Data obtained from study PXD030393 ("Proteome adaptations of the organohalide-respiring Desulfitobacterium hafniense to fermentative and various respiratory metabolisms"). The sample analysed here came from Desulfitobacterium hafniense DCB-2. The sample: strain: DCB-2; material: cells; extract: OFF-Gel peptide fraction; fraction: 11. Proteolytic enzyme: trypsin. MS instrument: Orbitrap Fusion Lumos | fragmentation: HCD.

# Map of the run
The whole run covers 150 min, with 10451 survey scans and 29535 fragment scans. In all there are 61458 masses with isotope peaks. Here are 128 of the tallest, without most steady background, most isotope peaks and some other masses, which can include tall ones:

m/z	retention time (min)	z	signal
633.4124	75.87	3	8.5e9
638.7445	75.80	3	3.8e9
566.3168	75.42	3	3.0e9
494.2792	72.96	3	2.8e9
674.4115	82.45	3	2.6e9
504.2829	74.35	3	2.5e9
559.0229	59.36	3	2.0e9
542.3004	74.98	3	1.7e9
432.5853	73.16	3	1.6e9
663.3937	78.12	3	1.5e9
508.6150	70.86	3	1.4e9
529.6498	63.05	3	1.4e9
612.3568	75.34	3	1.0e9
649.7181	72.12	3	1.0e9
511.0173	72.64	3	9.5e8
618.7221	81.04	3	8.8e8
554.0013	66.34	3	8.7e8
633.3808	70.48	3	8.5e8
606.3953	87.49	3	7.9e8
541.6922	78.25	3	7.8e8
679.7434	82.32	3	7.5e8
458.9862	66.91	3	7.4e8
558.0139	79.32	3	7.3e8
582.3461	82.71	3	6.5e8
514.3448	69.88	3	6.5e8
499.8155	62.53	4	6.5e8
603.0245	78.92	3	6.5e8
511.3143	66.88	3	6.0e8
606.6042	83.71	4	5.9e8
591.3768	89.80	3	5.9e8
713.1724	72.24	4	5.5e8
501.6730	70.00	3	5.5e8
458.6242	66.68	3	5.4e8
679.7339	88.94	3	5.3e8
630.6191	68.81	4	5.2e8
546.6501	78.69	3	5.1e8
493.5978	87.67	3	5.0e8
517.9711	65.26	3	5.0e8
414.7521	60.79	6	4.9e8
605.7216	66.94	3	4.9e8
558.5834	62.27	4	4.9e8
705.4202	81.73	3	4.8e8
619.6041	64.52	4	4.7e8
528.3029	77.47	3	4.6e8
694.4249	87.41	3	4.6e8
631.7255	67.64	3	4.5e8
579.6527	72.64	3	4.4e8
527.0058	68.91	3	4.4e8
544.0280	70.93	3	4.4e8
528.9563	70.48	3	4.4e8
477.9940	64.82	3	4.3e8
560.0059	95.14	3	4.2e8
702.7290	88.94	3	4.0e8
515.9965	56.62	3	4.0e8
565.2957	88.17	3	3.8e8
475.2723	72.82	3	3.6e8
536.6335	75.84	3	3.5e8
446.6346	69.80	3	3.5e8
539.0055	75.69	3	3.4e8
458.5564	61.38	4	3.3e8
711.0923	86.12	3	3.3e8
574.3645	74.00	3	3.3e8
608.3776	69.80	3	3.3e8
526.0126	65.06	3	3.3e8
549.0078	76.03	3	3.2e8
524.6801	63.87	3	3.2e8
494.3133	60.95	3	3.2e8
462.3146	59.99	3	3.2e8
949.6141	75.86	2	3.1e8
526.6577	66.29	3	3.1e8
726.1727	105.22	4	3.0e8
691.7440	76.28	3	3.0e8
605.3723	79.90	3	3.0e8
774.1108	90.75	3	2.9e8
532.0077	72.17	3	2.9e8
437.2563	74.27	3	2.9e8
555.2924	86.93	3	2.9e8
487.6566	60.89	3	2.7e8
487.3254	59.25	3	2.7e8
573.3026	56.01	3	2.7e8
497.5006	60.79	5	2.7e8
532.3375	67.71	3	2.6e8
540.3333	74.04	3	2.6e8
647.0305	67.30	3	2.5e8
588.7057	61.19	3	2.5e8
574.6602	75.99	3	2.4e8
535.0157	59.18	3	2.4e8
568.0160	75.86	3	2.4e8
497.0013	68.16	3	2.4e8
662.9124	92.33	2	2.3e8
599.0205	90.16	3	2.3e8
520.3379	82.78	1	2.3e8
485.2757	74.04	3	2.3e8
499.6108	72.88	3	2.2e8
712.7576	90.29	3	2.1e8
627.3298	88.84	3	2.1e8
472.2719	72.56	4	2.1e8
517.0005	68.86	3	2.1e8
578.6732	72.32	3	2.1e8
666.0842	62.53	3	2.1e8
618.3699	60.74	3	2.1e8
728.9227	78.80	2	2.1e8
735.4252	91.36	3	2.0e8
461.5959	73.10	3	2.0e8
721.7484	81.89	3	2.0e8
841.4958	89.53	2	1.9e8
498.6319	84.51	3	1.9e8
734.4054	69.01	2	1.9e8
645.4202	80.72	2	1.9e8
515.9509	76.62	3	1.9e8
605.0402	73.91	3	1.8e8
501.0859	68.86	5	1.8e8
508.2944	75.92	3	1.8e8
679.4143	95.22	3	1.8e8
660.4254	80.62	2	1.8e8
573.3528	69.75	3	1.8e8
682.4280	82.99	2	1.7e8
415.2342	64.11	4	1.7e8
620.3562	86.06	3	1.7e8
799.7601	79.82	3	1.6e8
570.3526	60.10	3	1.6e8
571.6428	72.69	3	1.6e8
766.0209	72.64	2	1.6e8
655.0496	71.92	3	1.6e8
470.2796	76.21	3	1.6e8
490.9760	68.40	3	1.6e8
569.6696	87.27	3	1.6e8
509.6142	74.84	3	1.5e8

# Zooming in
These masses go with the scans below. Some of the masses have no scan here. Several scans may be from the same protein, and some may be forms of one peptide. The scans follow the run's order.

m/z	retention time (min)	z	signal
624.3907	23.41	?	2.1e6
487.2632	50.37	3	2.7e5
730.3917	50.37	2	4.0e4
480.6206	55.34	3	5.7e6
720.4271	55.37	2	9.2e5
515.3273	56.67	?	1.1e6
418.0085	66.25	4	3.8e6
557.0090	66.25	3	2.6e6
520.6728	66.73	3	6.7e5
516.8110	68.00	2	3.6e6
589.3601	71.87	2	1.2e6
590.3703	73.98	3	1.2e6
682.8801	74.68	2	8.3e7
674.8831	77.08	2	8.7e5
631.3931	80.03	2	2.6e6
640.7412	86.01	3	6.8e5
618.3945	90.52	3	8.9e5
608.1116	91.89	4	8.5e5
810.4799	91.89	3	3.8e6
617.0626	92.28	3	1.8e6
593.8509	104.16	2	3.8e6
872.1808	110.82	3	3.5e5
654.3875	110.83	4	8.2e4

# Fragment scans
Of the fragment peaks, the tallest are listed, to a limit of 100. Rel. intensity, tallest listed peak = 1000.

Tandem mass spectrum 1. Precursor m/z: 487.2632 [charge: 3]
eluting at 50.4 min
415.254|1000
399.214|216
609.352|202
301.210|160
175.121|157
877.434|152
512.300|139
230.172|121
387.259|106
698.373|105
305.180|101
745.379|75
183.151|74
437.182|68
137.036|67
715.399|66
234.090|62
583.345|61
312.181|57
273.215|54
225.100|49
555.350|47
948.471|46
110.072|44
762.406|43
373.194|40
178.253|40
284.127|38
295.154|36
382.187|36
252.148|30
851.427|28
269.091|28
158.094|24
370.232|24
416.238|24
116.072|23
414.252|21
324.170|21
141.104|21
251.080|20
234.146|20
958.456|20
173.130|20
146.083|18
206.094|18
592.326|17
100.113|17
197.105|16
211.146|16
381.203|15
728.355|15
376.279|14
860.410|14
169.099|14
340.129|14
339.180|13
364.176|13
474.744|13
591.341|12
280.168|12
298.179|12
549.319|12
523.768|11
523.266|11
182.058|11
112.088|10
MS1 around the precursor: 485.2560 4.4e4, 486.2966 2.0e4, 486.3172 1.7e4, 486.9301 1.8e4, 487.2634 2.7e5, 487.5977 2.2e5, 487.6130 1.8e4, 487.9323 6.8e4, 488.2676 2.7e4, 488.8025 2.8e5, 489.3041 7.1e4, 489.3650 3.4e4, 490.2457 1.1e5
Interpretation: (+229.16)-ANPADH(+15.99)PLSHR (fairly confident)
Fragment ions:
* 175.121 = y1
* 312.181 = y2
* 399.214 = y3
* 609.352 = y5
* 305.180 = y5++
* 762.406 = y6
* 877.434 = y7
* 523.266 = y9++
* 301.210 = b1
* 415.254 = b2
* 583.345 = b4
* 698.373 = b5
* 851.427 = b6
* 474.744 = b7++
* 158.094 = y1-NH3
* 295.154 = y2-NH3
* 381.203 = y3-H2O
* 382.187 = y3-NH3
* 591.341 = y5-H2O
* 592.326 = y5-NH3
* 745.379 = y6-NH3
* 373.194 = y6-NH3++
* 860.410 = y7-NH3
* 273.215 = a1
* 387.259 = a2
* 555.350 = a4
* 141.104 = internal-PA-CO
* 169.099 = internal-PA
* 183.151 = internal-PL-CO
* 197.105 = internal-SH-CO
* 211.146 = internal-PL
* 225.100 = internal-SH
* 269.091 = internal-DH(+15.99)
* 280.168 = internal-PLS-H2O
* 284.127 = internal-PAD
* 298.179 = internal-PLS
* 340.129 = internal-ADH(+15.99)
* 437.182 = internal-PADH(+15.99)
* 110.072 = immonium H
* 112.088 = immonium R-NH3
* 230.172 = cleaved tag
* 523.768 = y9++ isotope

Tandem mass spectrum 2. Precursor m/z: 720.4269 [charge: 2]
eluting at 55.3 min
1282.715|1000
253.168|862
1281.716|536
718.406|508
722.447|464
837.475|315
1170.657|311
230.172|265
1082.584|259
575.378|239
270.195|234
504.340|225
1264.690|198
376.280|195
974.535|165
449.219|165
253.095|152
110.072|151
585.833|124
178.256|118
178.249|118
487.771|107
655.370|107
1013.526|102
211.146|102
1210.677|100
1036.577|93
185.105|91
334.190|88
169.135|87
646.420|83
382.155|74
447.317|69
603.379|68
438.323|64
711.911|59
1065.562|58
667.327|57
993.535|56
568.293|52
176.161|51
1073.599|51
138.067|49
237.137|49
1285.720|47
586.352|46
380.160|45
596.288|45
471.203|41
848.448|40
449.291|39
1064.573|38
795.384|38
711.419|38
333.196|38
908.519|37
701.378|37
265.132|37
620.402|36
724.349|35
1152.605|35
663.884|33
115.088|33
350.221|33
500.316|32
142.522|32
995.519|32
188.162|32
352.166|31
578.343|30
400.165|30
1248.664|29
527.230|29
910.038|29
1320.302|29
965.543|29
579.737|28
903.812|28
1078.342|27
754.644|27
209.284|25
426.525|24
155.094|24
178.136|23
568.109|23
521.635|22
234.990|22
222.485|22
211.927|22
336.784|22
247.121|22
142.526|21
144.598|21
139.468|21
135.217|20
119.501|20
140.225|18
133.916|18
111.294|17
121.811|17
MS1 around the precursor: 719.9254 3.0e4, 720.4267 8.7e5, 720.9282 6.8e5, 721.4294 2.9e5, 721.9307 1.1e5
Interpretation: LRPVHDFAGAK(+229.16) (confident)
Fragment ions:
* 376.280 = y1
* 447.317 = y2
* 504.340 = y3
* 575.378 = y4
* 722.447 = y5
* 837.475 = y6
* 974.535 = y7
* 487.771 = y7++
* 1073.599 = y8
* 1170.657 = y9
* 585.833 = y9++
* 663.884 = y10++
* 270.195 = b2
* 603.379 = b5
* 718.406 = b6
* 993.535 = b9
* 1064.573 = b10
* 655.370 = y10-NH3++
* 253.168 = b2-NH3
* 350.221 = b3-NH3
* 449.291 = b4-NH3
* 586.352 = b5-NH3
* 701.378 = b6-NH3
* 848.448 = b7-NH3
* 965.543 = a9
* 1036.577 = a10
* 711.419 = precursor-H2O++
* 711.911 = precursor-NH3++
* 237.137 = internal-VH
* 253.095 = internal-HD
* 334.190 = internal-PVH
* 352.166 = internal-VHD
* 400.165 = internal-HDF
* 449.219 = internal-PVHD
* 471.203 = internal-HDFA
* 596.288 = internal-PVHDF
* 667.327 = internal-PVHDFA
* 110.072 = immonium H
* 230.172 = cleaved tag

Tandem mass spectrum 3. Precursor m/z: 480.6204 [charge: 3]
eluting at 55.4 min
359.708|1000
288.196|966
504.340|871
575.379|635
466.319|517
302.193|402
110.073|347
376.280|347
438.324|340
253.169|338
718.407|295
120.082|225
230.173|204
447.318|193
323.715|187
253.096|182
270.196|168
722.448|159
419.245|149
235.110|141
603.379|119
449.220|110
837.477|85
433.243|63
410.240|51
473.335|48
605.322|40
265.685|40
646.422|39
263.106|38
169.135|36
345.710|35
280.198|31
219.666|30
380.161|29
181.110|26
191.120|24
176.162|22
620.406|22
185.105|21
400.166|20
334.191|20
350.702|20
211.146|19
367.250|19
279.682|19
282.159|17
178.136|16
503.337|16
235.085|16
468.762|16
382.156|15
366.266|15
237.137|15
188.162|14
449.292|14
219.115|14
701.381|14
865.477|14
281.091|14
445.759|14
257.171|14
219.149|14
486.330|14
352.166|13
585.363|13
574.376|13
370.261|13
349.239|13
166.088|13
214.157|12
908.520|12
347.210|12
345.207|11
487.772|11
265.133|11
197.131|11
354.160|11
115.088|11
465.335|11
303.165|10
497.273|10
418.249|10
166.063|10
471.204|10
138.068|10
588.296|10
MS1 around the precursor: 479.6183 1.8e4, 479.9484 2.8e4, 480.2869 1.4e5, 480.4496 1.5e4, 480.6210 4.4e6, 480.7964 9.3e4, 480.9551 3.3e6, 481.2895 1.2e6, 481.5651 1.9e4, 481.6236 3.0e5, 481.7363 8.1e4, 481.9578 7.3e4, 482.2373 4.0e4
The same neutral mass as scan 2, in a different charge state and at about the same time. Recurring here: scan 2's b6, y1, y2, y3, y4, y5, y6 and y7++.
Interpretation: LRPVHDFAGAK(+229.16) (confident)
Fragment ions:
* 376.280 = y1
* 447.318 = y2
* 504.340 = y3
* 575.379 = y4
* 288.196 = y4++
* 722.448 = y5
* 837.477 = y6
* 419.245 = y6++
* 487.772 = y7++
* 270.196 = b2
* 367.250 = b3
* 466.319 = b4
* 603.379 = b5
* 302.193 = b5++
* 718.407 = b6
* 359.708 = b6++
* 865.477 = b7
* 433.243 = b7++
* 468.762 = b8++
* 497.273 = b9++
* 486.330 = y3-H2O
* 279.682 = y4-NH3++
* 410.240 = y6-H2O++
* 253.169 = b2-NH3
* 349.239 = b3-H2O
* 449.292 = b4-NH3
* 585.363 = b5-H2O
* 701.381 = b6-NH3
* 350.702 = b6-H2O++
* 438.324 = a4
* 169.135 = internal-PV-CO
* 191.120 = internal-FA-CO
* 197.131 = internal-PV
* 219.115 = internal-FA
* 235.110 = internal-DF-CO
* 237.137 = internal-VH
* 253.096 = internal-HD
* 263.106 = internal-DF
* 334.191 = internal-PVH
* 352.166 = internal-VHD
* 400.166 = internal-HDF
* 449.220 = internal-PVHD
* 471.204 = internal-HDFA
* 110.073 = immonium H
* 120.082 = immonium F
* 230.173 = cleaved tag

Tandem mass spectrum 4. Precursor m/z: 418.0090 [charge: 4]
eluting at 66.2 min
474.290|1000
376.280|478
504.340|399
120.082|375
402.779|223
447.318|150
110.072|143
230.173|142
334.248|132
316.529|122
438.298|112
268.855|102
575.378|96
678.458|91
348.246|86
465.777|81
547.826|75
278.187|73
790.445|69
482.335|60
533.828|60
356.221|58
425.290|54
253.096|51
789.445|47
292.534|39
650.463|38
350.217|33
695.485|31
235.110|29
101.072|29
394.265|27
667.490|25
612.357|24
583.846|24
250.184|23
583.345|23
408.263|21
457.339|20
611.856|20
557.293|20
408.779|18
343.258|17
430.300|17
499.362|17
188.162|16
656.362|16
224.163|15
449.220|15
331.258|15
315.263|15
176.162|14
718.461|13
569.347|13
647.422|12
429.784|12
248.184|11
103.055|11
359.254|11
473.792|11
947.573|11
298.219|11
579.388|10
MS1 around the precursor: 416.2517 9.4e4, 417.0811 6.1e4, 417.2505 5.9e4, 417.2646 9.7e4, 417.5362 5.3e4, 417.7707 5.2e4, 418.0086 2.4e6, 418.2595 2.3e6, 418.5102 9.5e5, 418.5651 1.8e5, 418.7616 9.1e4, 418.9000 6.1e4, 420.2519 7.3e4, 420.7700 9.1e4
Compared with scan 3, this peptide measures about 229.17 Da heavier. Shared peaks include that scan's y1, y2, y3 and y4. Shifted by that mass, divided by the ion's charge: scan 3's b2 to 499.362, b4 to 695.485, b6 to 947.573, b6++ to 474.290, b7++ to 547.826.
Interpretation: (+229.16)-LRPVHDFAGAK(+229.16) (confident)
Fragment ions:
* 376.280 = y1
* 447.318 = y2
* 224.163 = y2++
* 504.340 = y3
* 575.378 = y4
* 343.258 = b1
* 499.362 = b2
* 250.184 = b2++
* 695.485 = b4
* 348.246 = b4++
* 278.187 = b5+++
* 947.573 = b6
* 474.290 = b6++
* 316.529 = b6+++
* 547.826 = b7++
* 583.345 = b8++
* 611.856 = b9++
* 359.254 = y1-NH3
* 482.335 = b2-NH3
* 579.388 = b3-NH3
* 678.458 = b4-NH3
* 408.263 = b5-NH3++
* 465.777 = b6-NH3++
* 315.263 = a1
* 667.490 = a4
* 253.096 = internal-HD
* 449.220 = internal-PVHD
* 110.072 = immonium H
* 120.082 = immonium F
* 230.173 = cleaved tag
* 583.846 = b8++ isotope
* 612.357 = b9++ isotope

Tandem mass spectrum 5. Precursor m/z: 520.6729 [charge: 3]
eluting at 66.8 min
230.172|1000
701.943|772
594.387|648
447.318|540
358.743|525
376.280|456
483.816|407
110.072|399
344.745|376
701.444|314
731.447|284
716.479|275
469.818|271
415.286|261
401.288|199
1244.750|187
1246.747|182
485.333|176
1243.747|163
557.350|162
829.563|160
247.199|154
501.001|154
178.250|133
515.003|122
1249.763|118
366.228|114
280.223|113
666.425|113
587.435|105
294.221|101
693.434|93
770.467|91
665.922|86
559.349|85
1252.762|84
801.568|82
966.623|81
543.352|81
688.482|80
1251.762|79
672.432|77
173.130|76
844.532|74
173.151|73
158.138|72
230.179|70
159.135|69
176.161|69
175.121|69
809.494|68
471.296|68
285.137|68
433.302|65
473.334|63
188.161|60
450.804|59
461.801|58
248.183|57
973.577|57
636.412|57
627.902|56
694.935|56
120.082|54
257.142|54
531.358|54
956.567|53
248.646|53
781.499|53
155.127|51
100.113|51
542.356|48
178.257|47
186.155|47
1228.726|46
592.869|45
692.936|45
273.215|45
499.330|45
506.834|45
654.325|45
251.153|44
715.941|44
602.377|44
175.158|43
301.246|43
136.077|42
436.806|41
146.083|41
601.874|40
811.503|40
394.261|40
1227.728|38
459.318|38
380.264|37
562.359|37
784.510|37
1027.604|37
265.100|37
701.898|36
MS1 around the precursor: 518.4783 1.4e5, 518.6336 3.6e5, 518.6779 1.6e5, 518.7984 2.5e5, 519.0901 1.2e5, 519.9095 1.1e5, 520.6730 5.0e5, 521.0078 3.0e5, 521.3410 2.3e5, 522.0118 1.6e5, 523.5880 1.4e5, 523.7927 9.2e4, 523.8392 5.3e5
Interpretation: (+229.16)-K(+229.16)EIHFAK(+229.16) (confident)
Fragment ions:
* 376.280 = y1
* 447.318 = y2
* 594.387 = y3
* 731.447 = y4
* 366.228 = y4++
* 844.532 = y5
* 973.577 = y6
* 587.435 = b1
* 294.221 = b1++
* 716.479 = b2
* 358.743 = b2++
* 829.563 = b3
* 415.286 = b3++
* 966.623 = b4
* 483.816 = b4++
* 557.350 = b5++
* 592.869 = b6++
* 688.482 = a2
* 801.568 = a3
* 110.072 = immonium H
* 120.082 = immonium F
* 230.172 = cleaved tag

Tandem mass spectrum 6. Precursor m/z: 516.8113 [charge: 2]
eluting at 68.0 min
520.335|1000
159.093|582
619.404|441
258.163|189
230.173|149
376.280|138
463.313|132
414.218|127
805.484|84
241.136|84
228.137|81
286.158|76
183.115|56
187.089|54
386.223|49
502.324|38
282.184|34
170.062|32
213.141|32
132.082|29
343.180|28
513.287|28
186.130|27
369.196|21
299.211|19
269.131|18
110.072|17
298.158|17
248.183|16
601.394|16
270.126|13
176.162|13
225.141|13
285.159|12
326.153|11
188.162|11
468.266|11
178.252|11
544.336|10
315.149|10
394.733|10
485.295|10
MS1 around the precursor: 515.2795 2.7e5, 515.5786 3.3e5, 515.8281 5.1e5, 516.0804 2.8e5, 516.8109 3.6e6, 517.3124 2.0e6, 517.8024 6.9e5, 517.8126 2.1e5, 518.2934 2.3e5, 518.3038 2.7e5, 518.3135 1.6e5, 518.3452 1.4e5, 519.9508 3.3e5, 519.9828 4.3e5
Interpretation: AGVWVGSK(+229.16) (confident)
Fragment ions:
* 376.280 = y1
* 463.313 = y2
* 520.335 = y3
* 619.404 = y4
* 805.484 = y5
* 228.137 = b3
* 414.218 = b4
* 513.287 = b5
* 502.324 = y3-H2O
* 601.394 = y4-H2O
* 394.733 = y5-NH3++
* 386.223 = a4
* 485.295 = a5
* 258.163 = internal-VW-CO
* 286.158 = internal-VW
* 343.180 = internal-GVW
* 159.093 = immonium W
* 230.173 = cleaved tag

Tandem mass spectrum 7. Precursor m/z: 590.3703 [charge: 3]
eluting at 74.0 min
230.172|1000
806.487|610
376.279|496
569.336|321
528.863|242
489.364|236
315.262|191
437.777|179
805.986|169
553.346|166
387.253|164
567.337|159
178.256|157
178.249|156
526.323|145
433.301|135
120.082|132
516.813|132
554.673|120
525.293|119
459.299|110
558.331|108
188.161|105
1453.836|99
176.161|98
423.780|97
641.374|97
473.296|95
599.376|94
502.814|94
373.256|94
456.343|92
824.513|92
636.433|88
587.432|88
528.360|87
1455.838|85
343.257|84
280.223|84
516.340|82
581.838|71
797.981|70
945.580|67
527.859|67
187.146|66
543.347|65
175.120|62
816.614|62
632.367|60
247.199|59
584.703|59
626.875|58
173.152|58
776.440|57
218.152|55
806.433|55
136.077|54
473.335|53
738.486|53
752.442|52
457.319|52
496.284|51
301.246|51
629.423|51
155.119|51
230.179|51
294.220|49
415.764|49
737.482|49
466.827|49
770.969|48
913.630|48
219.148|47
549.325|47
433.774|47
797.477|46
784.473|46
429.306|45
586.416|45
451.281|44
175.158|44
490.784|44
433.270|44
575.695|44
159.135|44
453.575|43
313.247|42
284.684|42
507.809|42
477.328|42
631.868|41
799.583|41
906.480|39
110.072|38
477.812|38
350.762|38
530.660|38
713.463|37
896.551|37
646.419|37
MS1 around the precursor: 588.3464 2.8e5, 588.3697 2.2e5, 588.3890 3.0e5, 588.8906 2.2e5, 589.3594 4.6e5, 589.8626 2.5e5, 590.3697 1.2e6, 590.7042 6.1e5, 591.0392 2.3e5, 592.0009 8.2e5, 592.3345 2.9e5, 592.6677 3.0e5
Interpretation: (+229.16)-K(+229.16)GETASTFLK(+229.16) (confident)
Fragment ions:
* 376.279 = y1
* 489.364 = y2
* 636.433 = y3
* 737.482 = y4
* 824.513 = y5
* 587.432 = b1
* 294.220 = b1++
* 387.253 = b3++
* 437.777 = b4++
* 945.580 = b5
* 473.296 = b5++
* 516.813 = b6++
* 567.337 = b7++
* 507.809 = b6-H2O++
* 558.331 = b7-H2O++
* 631.868 = b8-H2O++
* 120.082 = immonium F
* 230.172 = cleaved tag
* 632.367 = b8-H2O++ isotope

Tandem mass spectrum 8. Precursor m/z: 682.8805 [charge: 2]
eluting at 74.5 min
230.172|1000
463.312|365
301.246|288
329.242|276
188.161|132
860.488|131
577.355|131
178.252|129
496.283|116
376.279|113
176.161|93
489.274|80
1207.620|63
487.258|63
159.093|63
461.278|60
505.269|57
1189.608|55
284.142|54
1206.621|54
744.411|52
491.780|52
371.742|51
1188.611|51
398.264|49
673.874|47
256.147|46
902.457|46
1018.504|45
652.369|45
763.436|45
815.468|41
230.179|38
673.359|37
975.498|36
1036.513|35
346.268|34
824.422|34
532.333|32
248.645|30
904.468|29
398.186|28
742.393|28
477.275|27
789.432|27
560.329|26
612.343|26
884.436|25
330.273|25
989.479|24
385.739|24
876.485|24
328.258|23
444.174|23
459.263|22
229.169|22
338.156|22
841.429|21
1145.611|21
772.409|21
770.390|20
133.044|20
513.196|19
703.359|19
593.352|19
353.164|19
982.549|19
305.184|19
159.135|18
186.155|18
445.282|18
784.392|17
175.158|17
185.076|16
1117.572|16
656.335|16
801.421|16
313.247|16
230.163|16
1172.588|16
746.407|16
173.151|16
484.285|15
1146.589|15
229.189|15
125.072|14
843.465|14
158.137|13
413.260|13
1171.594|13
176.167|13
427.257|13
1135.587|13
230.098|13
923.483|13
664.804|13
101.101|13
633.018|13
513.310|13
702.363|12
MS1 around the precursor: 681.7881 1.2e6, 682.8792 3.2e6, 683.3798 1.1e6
Interpretation: (+229.16)-VC(+57.02)P(+15.99)WNSK(+229.16) (leaning)
Fragment ions:
* 376.279 = y1
* 463.312 = y2
* 577.355 = y3
* 763.436 = y4
* 876.485 = y5
* 1036.513 = y6
* 329.242 = b1
* 489.274 = b2
* 989.479 = b6
* 560.329 = y3-NH3
* 746.407 = y4-NH3
* 1018.504 = y6-H2O
* 770.390 = b4-H2O
* 884.436 = b5-H2O
* 301.246 = a1
* 461.278 = a2
* 673.874 = precursor-H2O++
* 133.044 = immonium C(cam)
* 159.093 = immonium W
* 230.172 = cleaved tag

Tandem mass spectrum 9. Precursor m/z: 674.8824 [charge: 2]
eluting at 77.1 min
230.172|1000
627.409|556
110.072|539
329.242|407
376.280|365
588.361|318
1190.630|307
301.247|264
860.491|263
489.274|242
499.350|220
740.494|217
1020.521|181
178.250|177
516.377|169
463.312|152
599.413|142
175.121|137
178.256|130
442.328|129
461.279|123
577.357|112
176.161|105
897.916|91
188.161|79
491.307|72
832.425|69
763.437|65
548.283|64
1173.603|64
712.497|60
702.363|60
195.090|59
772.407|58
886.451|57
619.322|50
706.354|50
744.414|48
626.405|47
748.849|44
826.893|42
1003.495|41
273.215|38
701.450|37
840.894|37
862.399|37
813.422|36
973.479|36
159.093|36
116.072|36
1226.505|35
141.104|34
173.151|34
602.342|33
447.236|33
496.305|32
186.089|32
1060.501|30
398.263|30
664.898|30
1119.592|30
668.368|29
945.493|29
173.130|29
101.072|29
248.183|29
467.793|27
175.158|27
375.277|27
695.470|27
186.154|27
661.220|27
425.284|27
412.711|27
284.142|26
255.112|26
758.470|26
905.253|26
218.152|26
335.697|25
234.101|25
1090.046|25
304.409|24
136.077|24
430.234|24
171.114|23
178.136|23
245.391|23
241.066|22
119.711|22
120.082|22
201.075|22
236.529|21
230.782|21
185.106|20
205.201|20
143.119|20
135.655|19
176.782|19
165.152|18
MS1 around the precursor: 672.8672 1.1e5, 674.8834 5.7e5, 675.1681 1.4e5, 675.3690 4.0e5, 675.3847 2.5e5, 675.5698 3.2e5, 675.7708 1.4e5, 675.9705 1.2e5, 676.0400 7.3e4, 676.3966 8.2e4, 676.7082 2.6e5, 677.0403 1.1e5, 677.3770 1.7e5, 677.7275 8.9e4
Interpretation: (+229.16)-VC(+57.02)PWNSK(+229.16) (confident)
Fragment ions:
* 376.280 = y1
* 463.312 = y2
* 577.357 = y3
* 763.437 = y4
* 860.491 = y5
* 1020.521 = y6
* 329.242 = b1
* 489.274 = b2
* 772.407 = b4
* 886.451 = b5
* 973.479 = b6
* 1003.495 = y6-NH3
* 301.247 = a1
* 461.279 = a2
* 744.414 = a4
* 945.493 = a6
* 159.093 = immonium W
* 230.172 = cleaved tag

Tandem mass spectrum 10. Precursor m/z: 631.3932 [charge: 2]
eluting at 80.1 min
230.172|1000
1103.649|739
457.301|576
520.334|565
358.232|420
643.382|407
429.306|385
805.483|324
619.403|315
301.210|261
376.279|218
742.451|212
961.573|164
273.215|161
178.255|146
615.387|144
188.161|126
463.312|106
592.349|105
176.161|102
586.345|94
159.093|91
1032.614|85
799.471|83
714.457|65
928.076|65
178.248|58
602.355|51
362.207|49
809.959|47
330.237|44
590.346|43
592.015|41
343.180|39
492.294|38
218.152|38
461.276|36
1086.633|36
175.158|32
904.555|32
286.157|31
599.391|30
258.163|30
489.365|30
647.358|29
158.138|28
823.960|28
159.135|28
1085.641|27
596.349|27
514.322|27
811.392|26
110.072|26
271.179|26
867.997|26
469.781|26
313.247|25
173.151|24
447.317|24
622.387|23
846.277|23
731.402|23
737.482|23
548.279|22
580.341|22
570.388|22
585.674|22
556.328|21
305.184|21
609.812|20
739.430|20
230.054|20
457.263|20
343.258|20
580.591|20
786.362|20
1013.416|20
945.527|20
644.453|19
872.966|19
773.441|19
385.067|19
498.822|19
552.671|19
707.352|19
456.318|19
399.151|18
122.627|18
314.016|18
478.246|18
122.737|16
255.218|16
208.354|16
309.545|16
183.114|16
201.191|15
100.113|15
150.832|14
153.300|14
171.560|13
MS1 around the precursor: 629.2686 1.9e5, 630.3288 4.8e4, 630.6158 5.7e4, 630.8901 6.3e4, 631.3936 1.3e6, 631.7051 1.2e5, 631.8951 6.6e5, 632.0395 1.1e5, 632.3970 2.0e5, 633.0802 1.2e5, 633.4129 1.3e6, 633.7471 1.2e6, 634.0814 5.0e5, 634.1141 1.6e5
Against scan 6, the neutral mass is about 229.16 Da heavier. Shared peaks include scan 6's y1, y2, y3, y4 and y5. Moved by the same mass: scan 6's b3 to 457.301, b4 to 643.382, b5 to 742.451.
Interpretation: (+229.16)-AGVWVGSK(+229.16) (confident)
Fragment ions:
* 376.279 = y1
* 463.312 = y2
* 520.334 = y3
* 619.403 = y4
* 805.483 = y5
* 904.555 = y6
* 961.573 = y7
* 301.210 = b1
* 358.232 = b2
* 457.301 = b3
* 643.382 = b4
* 742.451 = b5
* 799.471 = b6
* 273.215 = a1
* 330.237 = a2
* 429.306 = a3
* 615.387 = a4
* 714.457 = a5
* 622.387 = precursor-H2O++
* 258.163 = internal-VW-CO
* 286.157 = internal-VW
* 343.180 = internal-GVW
* 159.093 = immonium W
* 230.172 = cleaved tag

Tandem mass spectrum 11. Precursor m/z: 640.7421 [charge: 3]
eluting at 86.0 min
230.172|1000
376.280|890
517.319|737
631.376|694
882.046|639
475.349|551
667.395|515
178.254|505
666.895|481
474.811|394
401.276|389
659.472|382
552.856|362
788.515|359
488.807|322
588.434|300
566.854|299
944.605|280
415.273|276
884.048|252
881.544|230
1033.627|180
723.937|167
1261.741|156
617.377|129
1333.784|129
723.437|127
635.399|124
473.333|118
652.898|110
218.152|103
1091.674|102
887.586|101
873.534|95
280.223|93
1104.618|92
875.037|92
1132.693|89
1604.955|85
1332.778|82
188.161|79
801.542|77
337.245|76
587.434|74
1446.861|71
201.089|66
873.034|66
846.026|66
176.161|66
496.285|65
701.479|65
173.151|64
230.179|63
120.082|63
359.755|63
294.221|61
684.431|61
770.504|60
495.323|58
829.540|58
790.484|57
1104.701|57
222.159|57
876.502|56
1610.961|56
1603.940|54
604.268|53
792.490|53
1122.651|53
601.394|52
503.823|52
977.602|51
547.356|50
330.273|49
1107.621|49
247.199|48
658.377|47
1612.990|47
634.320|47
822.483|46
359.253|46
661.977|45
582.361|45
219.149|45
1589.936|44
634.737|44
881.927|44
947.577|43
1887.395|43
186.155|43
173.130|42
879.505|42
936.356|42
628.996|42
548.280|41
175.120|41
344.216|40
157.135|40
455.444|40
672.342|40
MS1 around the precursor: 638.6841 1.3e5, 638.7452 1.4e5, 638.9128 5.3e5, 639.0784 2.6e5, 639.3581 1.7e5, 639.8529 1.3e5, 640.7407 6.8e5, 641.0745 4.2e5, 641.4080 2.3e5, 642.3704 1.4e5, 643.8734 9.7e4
Interpretation: (+229.16)-K(+229.16)NQFGVEALVK(+229.16) (confident)
Fragment ions:
* 376.280 = y1
* 475.349 = y2
* 588.434 = y3
* 659.472 = y4
* 788.515 = y5
* 887.586 = y6
* 944.605 = y7
* 1091.674 = y8
* 1333.784 = y10
* 667.395 = y10++
* 587.434 = b1
* 294.221 = b1++
* 701.479 = b2
* 829.540 = b3
* 415.273 = b3++
* 488.807 = b4++
* 1033.627 = b5
* 517.319 = b5++
* 1132.693 = b6
* 566.854 = b6++
* 1261.741 = b7
* 631.376 = b7++
* 1332.778 = b8
* 666.895 = b8++
* 723.437 = b9++
* 359.253 = y1-NH3
* 770.504 = y5-H2O
* 658.377 = b8-NH3++
* 801.542 = a3
* 1104.701 = a6
* 634.737 = precursor-H2O+++
* 201.089 = internal-EA
* 120.082 = immonium F
* 230.172 = cleaved tag
* 723.937 = b9++ isotope

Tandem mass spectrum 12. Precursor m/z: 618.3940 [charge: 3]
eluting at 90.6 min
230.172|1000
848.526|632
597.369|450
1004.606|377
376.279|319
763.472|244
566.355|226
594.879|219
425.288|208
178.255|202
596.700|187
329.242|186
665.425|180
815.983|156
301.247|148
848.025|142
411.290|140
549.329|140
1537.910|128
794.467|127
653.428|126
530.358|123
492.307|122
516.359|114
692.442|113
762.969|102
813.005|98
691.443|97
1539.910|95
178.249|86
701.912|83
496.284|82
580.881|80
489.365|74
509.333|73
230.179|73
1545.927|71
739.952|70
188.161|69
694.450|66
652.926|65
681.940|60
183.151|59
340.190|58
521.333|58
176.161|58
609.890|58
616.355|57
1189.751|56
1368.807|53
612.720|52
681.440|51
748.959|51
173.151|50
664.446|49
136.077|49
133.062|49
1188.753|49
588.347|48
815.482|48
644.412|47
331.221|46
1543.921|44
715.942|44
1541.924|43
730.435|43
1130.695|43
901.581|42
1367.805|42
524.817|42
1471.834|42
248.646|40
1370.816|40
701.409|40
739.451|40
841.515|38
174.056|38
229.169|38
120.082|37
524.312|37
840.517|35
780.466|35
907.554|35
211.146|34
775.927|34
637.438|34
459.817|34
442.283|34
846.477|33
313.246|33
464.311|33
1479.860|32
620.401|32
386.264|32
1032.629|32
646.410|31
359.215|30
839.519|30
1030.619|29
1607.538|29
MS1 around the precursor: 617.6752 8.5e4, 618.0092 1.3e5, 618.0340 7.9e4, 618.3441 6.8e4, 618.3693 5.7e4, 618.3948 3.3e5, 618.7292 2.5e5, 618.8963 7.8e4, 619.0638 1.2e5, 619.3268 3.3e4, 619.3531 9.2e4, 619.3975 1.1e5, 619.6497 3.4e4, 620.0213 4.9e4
Interpretation: (+229.16)-VYK(+229.16)PIEVW(+3.99)K(+229.16) (fairly confident)
Fragment ions:
* 376.279 = y1
* 566.355 = y2
* 665.425 = y3
* 794.467 = y4
* 907.554 = y5
* 1004.606 = y6
* 681.440 = y7++
* 762.969 = y8++
* 329.242 = b1
* 492.307 = b2
* 425.288 = b3++
* 530.358 = b5++
* 1188.753 = b6
* 594.879 = b6++
* 644.412 = b7++
* 739.451 = b8++
* 549.329 = y2-NH3
* 301.247 = a1
* 464.311 = a2
* 612.720 = precursor-NH3+++
* 340.190 = internal-PIE
* 136.077 = immonium Y
* 230.172 = cleaved tag
* 681.940 = y7++ isotope
* 739.952 = b8++ isotope
* 1189.751 = b6 isotope

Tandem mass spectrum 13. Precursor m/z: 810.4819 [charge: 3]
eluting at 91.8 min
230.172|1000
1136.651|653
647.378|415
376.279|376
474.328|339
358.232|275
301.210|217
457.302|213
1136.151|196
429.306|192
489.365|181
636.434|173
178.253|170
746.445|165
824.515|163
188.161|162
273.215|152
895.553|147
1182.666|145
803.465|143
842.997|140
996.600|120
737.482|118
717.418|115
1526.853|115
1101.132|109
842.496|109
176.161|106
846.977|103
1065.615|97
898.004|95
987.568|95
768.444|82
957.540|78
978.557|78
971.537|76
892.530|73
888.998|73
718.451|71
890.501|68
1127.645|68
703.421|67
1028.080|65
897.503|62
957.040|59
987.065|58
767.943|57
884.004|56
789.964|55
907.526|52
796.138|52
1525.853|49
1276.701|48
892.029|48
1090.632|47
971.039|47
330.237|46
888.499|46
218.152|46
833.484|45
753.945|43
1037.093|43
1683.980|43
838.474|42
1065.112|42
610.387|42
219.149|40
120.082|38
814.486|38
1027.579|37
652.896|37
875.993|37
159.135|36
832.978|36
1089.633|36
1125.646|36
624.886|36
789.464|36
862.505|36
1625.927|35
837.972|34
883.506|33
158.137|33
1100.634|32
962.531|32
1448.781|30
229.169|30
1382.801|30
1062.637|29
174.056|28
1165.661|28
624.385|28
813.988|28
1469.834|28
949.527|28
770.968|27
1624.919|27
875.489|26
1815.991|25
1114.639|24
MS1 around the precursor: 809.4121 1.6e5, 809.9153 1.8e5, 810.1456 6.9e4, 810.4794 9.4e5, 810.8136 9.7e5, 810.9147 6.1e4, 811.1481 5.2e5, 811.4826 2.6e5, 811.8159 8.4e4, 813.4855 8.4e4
Relative to scan 7, the neutral mass is about 660.33 Da heavier. Shared peaks include scan 7's y1, y2, y3, y4 and y5. Moved by the same mass, divided by the ion's charge: scan 7's b1++ to 624.385 (b8++ here), b3++ to 717.418 (b10++ here), b4++ to 767.943 (b11++ here), b6++ to 846.977 (b13++ here), b7++ to 897.503 (b14++ here).
Interpretation: (+229.16)-AGVW(+3.99)VGSK(+229.16)GETASTFLK(+229.16) (fairly confident)
Fragment ions:
* 376.279 = y1
* 489.365 = y2
* 636.434 = y3
* 737.482 = y4
* 824.515 = y5
* 895.553 = y6
* 996.600 = y7
* 1125.646 = y8
* 1182.666 = y9
* 813.988 = y11++
* 1683.980 = y12
* 842.496 = y12++
* 892.029 = y13++
* 987.065 = y14++
* 1065.112 = y16++
* 301.210 = b1
* 358.232 = b2
* 457.302 = b3
* 647.378 = b4
* 746.445 = b5
* 803.465 = b6
* 890.501 = b7
* 624.385 = b8++
* 652.896 = b9++
* 717.418 = b10++
* 767.943 = b11++
* 846.977 = b13++
* 897.503 = b14++
* 971.039 = b15++
* 1027.579 = b16++
* 833.484 = y12-H2O++
* 978.557 = y14-NH3++
* 1028.080 = y15-NH3++
* 837.972 = b13-H2O++
* 888.499 = b14-H2O++
* 962.531 = b15-NH3++
* 273.215 = a1
* 330.237 = a2
* 429.306 = a3
* 718.451 = a5
* 862.505 = a7
* 120.082 = immonium F
* 230.172 = cleaved tag
* 624.886 = b8++ isotope
* 768.444 = b11++ isotope
* 814.486 = y11++ isotope
* 838.474 = b13-H2O++ isotope
* 842.997 = y12++ isotope
* 888.998 = b14-H2O++ isotope
* 892.530 = y13++ isotope
* 898.004 = b14++ isotope
* 971.537 = b15++ isotope
* 987.568 = y14++ isotope
* 1065.615 = y16++ isotope

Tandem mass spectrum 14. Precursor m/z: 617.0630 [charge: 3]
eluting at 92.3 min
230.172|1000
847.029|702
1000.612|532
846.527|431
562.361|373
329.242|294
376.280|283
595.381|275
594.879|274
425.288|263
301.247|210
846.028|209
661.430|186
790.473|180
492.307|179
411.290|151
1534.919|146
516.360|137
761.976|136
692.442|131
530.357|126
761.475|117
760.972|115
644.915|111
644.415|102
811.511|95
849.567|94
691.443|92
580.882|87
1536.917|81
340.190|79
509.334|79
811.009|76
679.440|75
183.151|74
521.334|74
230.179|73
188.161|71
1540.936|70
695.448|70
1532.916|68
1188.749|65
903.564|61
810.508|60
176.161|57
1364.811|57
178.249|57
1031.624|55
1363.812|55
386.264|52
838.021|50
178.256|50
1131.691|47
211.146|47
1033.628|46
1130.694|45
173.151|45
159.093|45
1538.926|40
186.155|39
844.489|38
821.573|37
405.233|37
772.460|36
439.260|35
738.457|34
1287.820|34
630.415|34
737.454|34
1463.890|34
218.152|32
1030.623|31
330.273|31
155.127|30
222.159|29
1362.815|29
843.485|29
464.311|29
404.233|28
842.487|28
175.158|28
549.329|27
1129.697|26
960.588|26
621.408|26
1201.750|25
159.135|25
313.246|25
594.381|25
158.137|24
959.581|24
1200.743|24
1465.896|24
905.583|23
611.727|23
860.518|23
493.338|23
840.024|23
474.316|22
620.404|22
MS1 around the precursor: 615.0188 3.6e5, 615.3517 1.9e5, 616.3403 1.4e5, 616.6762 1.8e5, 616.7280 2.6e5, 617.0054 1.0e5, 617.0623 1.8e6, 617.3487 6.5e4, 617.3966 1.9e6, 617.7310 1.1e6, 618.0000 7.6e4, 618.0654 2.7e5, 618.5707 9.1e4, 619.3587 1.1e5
Relative to scan 12, the neutral mass is about 3.99 Da lighter. Recurring here: that scan's b1, b2, b3++, b5++, b6, b6++, b7++ and y1. Moved by the same mass, divided by the ion's charge: scan 12's b8++ to 737.454, y2 to 562.361, y3 to 661.430, y4 to 790.473, y5 to 903.564.
Interpretation: (+229.16)-VYK(+229.16)PIEVWK(+229.16) (confident)
Fragment ions:
* 376.280 = y1
* 562.361 = y2
* 661.430 = y3
* 790.473 = y4
* 903.564 = y5
* 1000.612 = y6
* 679.440 = y7++
* 760.972 = y8++
* 329.242 = b1
* 492.307 = b2
* 849.567 = b3
* 425.288 = b3++
* 530.357 = b5++
* 1188.749 = b6
* 594.879 = b6++
* 1287.820 = b7
* 644.415 = b7++
* 737.454 = b8++
* 772.460 = y4-H2O
* 301.247 = a1
* 464.311 = a2
* 821.573 = a3
* 340.190 = internal-PIE
* 439.260 = internal-PIEV
* 159.093 = immonium W
* 230.172 = cleaved tag
* 595.381 = b6++ isotope
* 644.915 = b7++ isotope
* 761.475 = y8++ isotope
* 761.976 = y8++ 2nd isotope

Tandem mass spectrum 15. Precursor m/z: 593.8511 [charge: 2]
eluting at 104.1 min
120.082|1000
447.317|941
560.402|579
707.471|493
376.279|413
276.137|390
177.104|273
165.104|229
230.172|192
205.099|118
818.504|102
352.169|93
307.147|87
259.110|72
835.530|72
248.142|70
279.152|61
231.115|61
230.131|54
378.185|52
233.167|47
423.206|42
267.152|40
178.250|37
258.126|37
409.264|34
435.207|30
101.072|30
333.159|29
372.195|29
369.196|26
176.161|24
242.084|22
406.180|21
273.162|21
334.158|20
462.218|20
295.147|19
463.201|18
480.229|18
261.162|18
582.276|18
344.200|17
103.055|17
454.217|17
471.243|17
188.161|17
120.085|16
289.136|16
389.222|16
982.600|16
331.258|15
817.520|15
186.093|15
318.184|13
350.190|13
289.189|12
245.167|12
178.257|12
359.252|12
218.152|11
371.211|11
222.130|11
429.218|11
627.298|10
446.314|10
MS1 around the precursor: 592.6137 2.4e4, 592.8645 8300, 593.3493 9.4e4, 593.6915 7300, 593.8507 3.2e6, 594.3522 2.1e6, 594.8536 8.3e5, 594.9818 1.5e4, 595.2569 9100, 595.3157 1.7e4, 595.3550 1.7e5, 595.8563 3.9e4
Interpretation: GFFQFIAK(+229.16) (confident)
Fragment ions:
* 376.279 = y1
* 447.317 = y2
* 560.402 = y3
* 707.471 = y4
* 835.530 = y5
* 982.600 = y6
* 205.099 = b2
* 352.169 = b3
* 480.229 = b4
* 627.298 = b5
* 359.252 = y1-NH3
* 818.504 = y5-NH3
* 334.158 = b3-H2O
* 462.218 = b4-H2O
* 463.201 = b4-NH3
* 177.104 = a2
* 233.167 = internal-FI-CO
* 248.142 = internal-FQ-CO
* 261.162 = internal-FI
* 267.152 = internal-FF-CO
* 276.137 = internal-FQ
* 295.147 = internal-FF
* 389.222 = internal-QFI
* 423.206 = internal-FFQ
* 101.072 = immonium Q
* 120.082 = immonium F
* 230.172 = cleaved tag

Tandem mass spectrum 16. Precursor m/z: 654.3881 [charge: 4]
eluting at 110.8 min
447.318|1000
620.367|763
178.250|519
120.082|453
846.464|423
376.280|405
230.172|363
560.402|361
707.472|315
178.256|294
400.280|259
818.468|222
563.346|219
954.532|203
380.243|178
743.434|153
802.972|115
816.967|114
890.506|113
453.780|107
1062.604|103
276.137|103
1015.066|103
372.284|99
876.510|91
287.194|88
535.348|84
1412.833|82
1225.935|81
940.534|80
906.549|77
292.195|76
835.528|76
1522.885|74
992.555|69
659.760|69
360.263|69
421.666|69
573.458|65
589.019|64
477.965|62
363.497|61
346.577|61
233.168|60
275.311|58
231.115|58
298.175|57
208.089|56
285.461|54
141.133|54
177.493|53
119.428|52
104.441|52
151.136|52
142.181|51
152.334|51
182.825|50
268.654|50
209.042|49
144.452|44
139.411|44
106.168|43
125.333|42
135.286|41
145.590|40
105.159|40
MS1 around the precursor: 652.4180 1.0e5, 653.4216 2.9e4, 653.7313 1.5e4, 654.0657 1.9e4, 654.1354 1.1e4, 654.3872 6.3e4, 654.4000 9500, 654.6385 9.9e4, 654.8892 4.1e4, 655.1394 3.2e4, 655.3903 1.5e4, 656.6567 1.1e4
Against scan 15, the neutral mass is about 1427.84 Da heavier. Shared peaks include scan 15's y1, y2, y3, y4 and y5.
Interpretation: (+229.16)-GLYGPEPQK(+229.16)GFFQFIAK(+229.16) (confident)
Fragment ions:
* 376.280 = y1
* 447.318 = y2
* 560.402 = y3
* 707.472 = y4
* 835.528 = y5
* 287.194 = b1
* 400.280 = b2
* 563.346 = b3
* 620.367 = b4
* 846.464 = b6
* 743.434 = b10++
* 816.967 = b11++
* 890.506 = b12++
* 954.532 = b13++
* 372.284 = a2
* 535.348 = a3
* 818.468 = a6
* 276.137 = internal-FQ
* 120.082 = immonium F
* 230.172 = cleaved tag

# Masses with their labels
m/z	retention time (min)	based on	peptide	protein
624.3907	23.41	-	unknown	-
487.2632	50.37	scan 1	(+229.16)-ANPADH(+15.99)PLSHR	Ni/Fe-hydrogenase, b-type cytochrome subunit (B8FWF5)
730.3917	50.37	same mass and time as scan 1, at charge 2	(+229.16)-ANPADH(+15.99)PLSHR	Ni/Fe-hydrogenase, b-type cytochrome subunit (B8FWF5)
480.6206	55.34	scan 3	LRPVHDFAGAK(+229.16)	cprA
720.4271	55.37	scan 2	LRPVHDFAGAK(+229.16)	cprA
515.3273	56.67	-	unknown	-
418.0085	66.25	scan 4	(+229.16)-LRPVHDFAGAK(+229.16)	cprA
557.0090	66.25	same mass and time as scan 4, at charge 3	(+229.16)-LRPVHDFAGAK(+229.16)	cprA
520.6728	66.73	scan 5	(+229.16)-K(+229.16)EIHFAK(+229.16)	sbcD
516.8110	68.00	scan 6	AGVWVGSK(+229.16)	cprA
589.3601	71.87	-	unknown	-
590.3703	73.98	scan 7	(+229.16)-K(+229.16)GETASTFLK(+229.16)	cprA
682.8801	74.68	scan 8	(+229.16)-VC(+57.02)P(+15.99)WNSK(+229.16) (uncertain)	cprA, if the peptide is right
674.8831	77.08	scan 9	(+229.16)-VC(+57.02)PWNSK(+229.16)	cprA
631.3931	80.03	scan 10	(+229.16)-AGVWVGSK(+229.16)	cprA
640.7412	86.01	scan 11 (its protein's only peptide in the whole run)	(+229.16)-K(+229.16)NQFGVEALVK(+229.16)	ABC transporter related (B8FSU6) (rests on one peptide)
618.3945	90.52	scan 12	(+229.16)-VYK(+229.16)PIEVW(+3.99)K(+229.16)	sbcD
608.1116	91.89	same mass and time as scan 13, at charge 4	(+229.16)-AGVW(+3.99)VGSK(+229.16)GETASTFLK(+229.16)	cprA
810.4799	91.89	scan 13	(+229.16)-AGVW(+3.99)VGSK(+229.16)GETASTFLK(+229.16)	cprA
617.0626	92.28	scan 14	(+229.16)-VYK(+229.16)PIEVWK(+229.16)	sbcD
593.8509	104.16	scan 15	GFFQFIAK(+229.16)	cprA
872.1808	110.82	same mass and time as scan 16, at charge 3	(+229.16)-GLYGPEPQK(+229.16)GFFQFIAK(+229.16)	cprA
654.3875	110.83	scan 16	(+229.16)-GLYGPEPQK(+229.16)GFFQFIAK(+229.16)	cprA

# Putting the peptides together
- Scans 2, 3, 4, 6, 7, 9, 10, 13, 15 and 16: 7 peptides of 3-chloro-4-hydroxyphenylacetate reductive dehalogenase (cprA, P81594). These scans cover residues 59-69, 105-121, 386-392 and 400-416 of its 445 residues. Scan 8 may belong here too.
- Scans 5, 12 and 14: 2 peptides of Nuclease SbcCD subunit D (sbcD, B8FW37). These scans cover residues 262-268 and 290-298 of its 409 residues.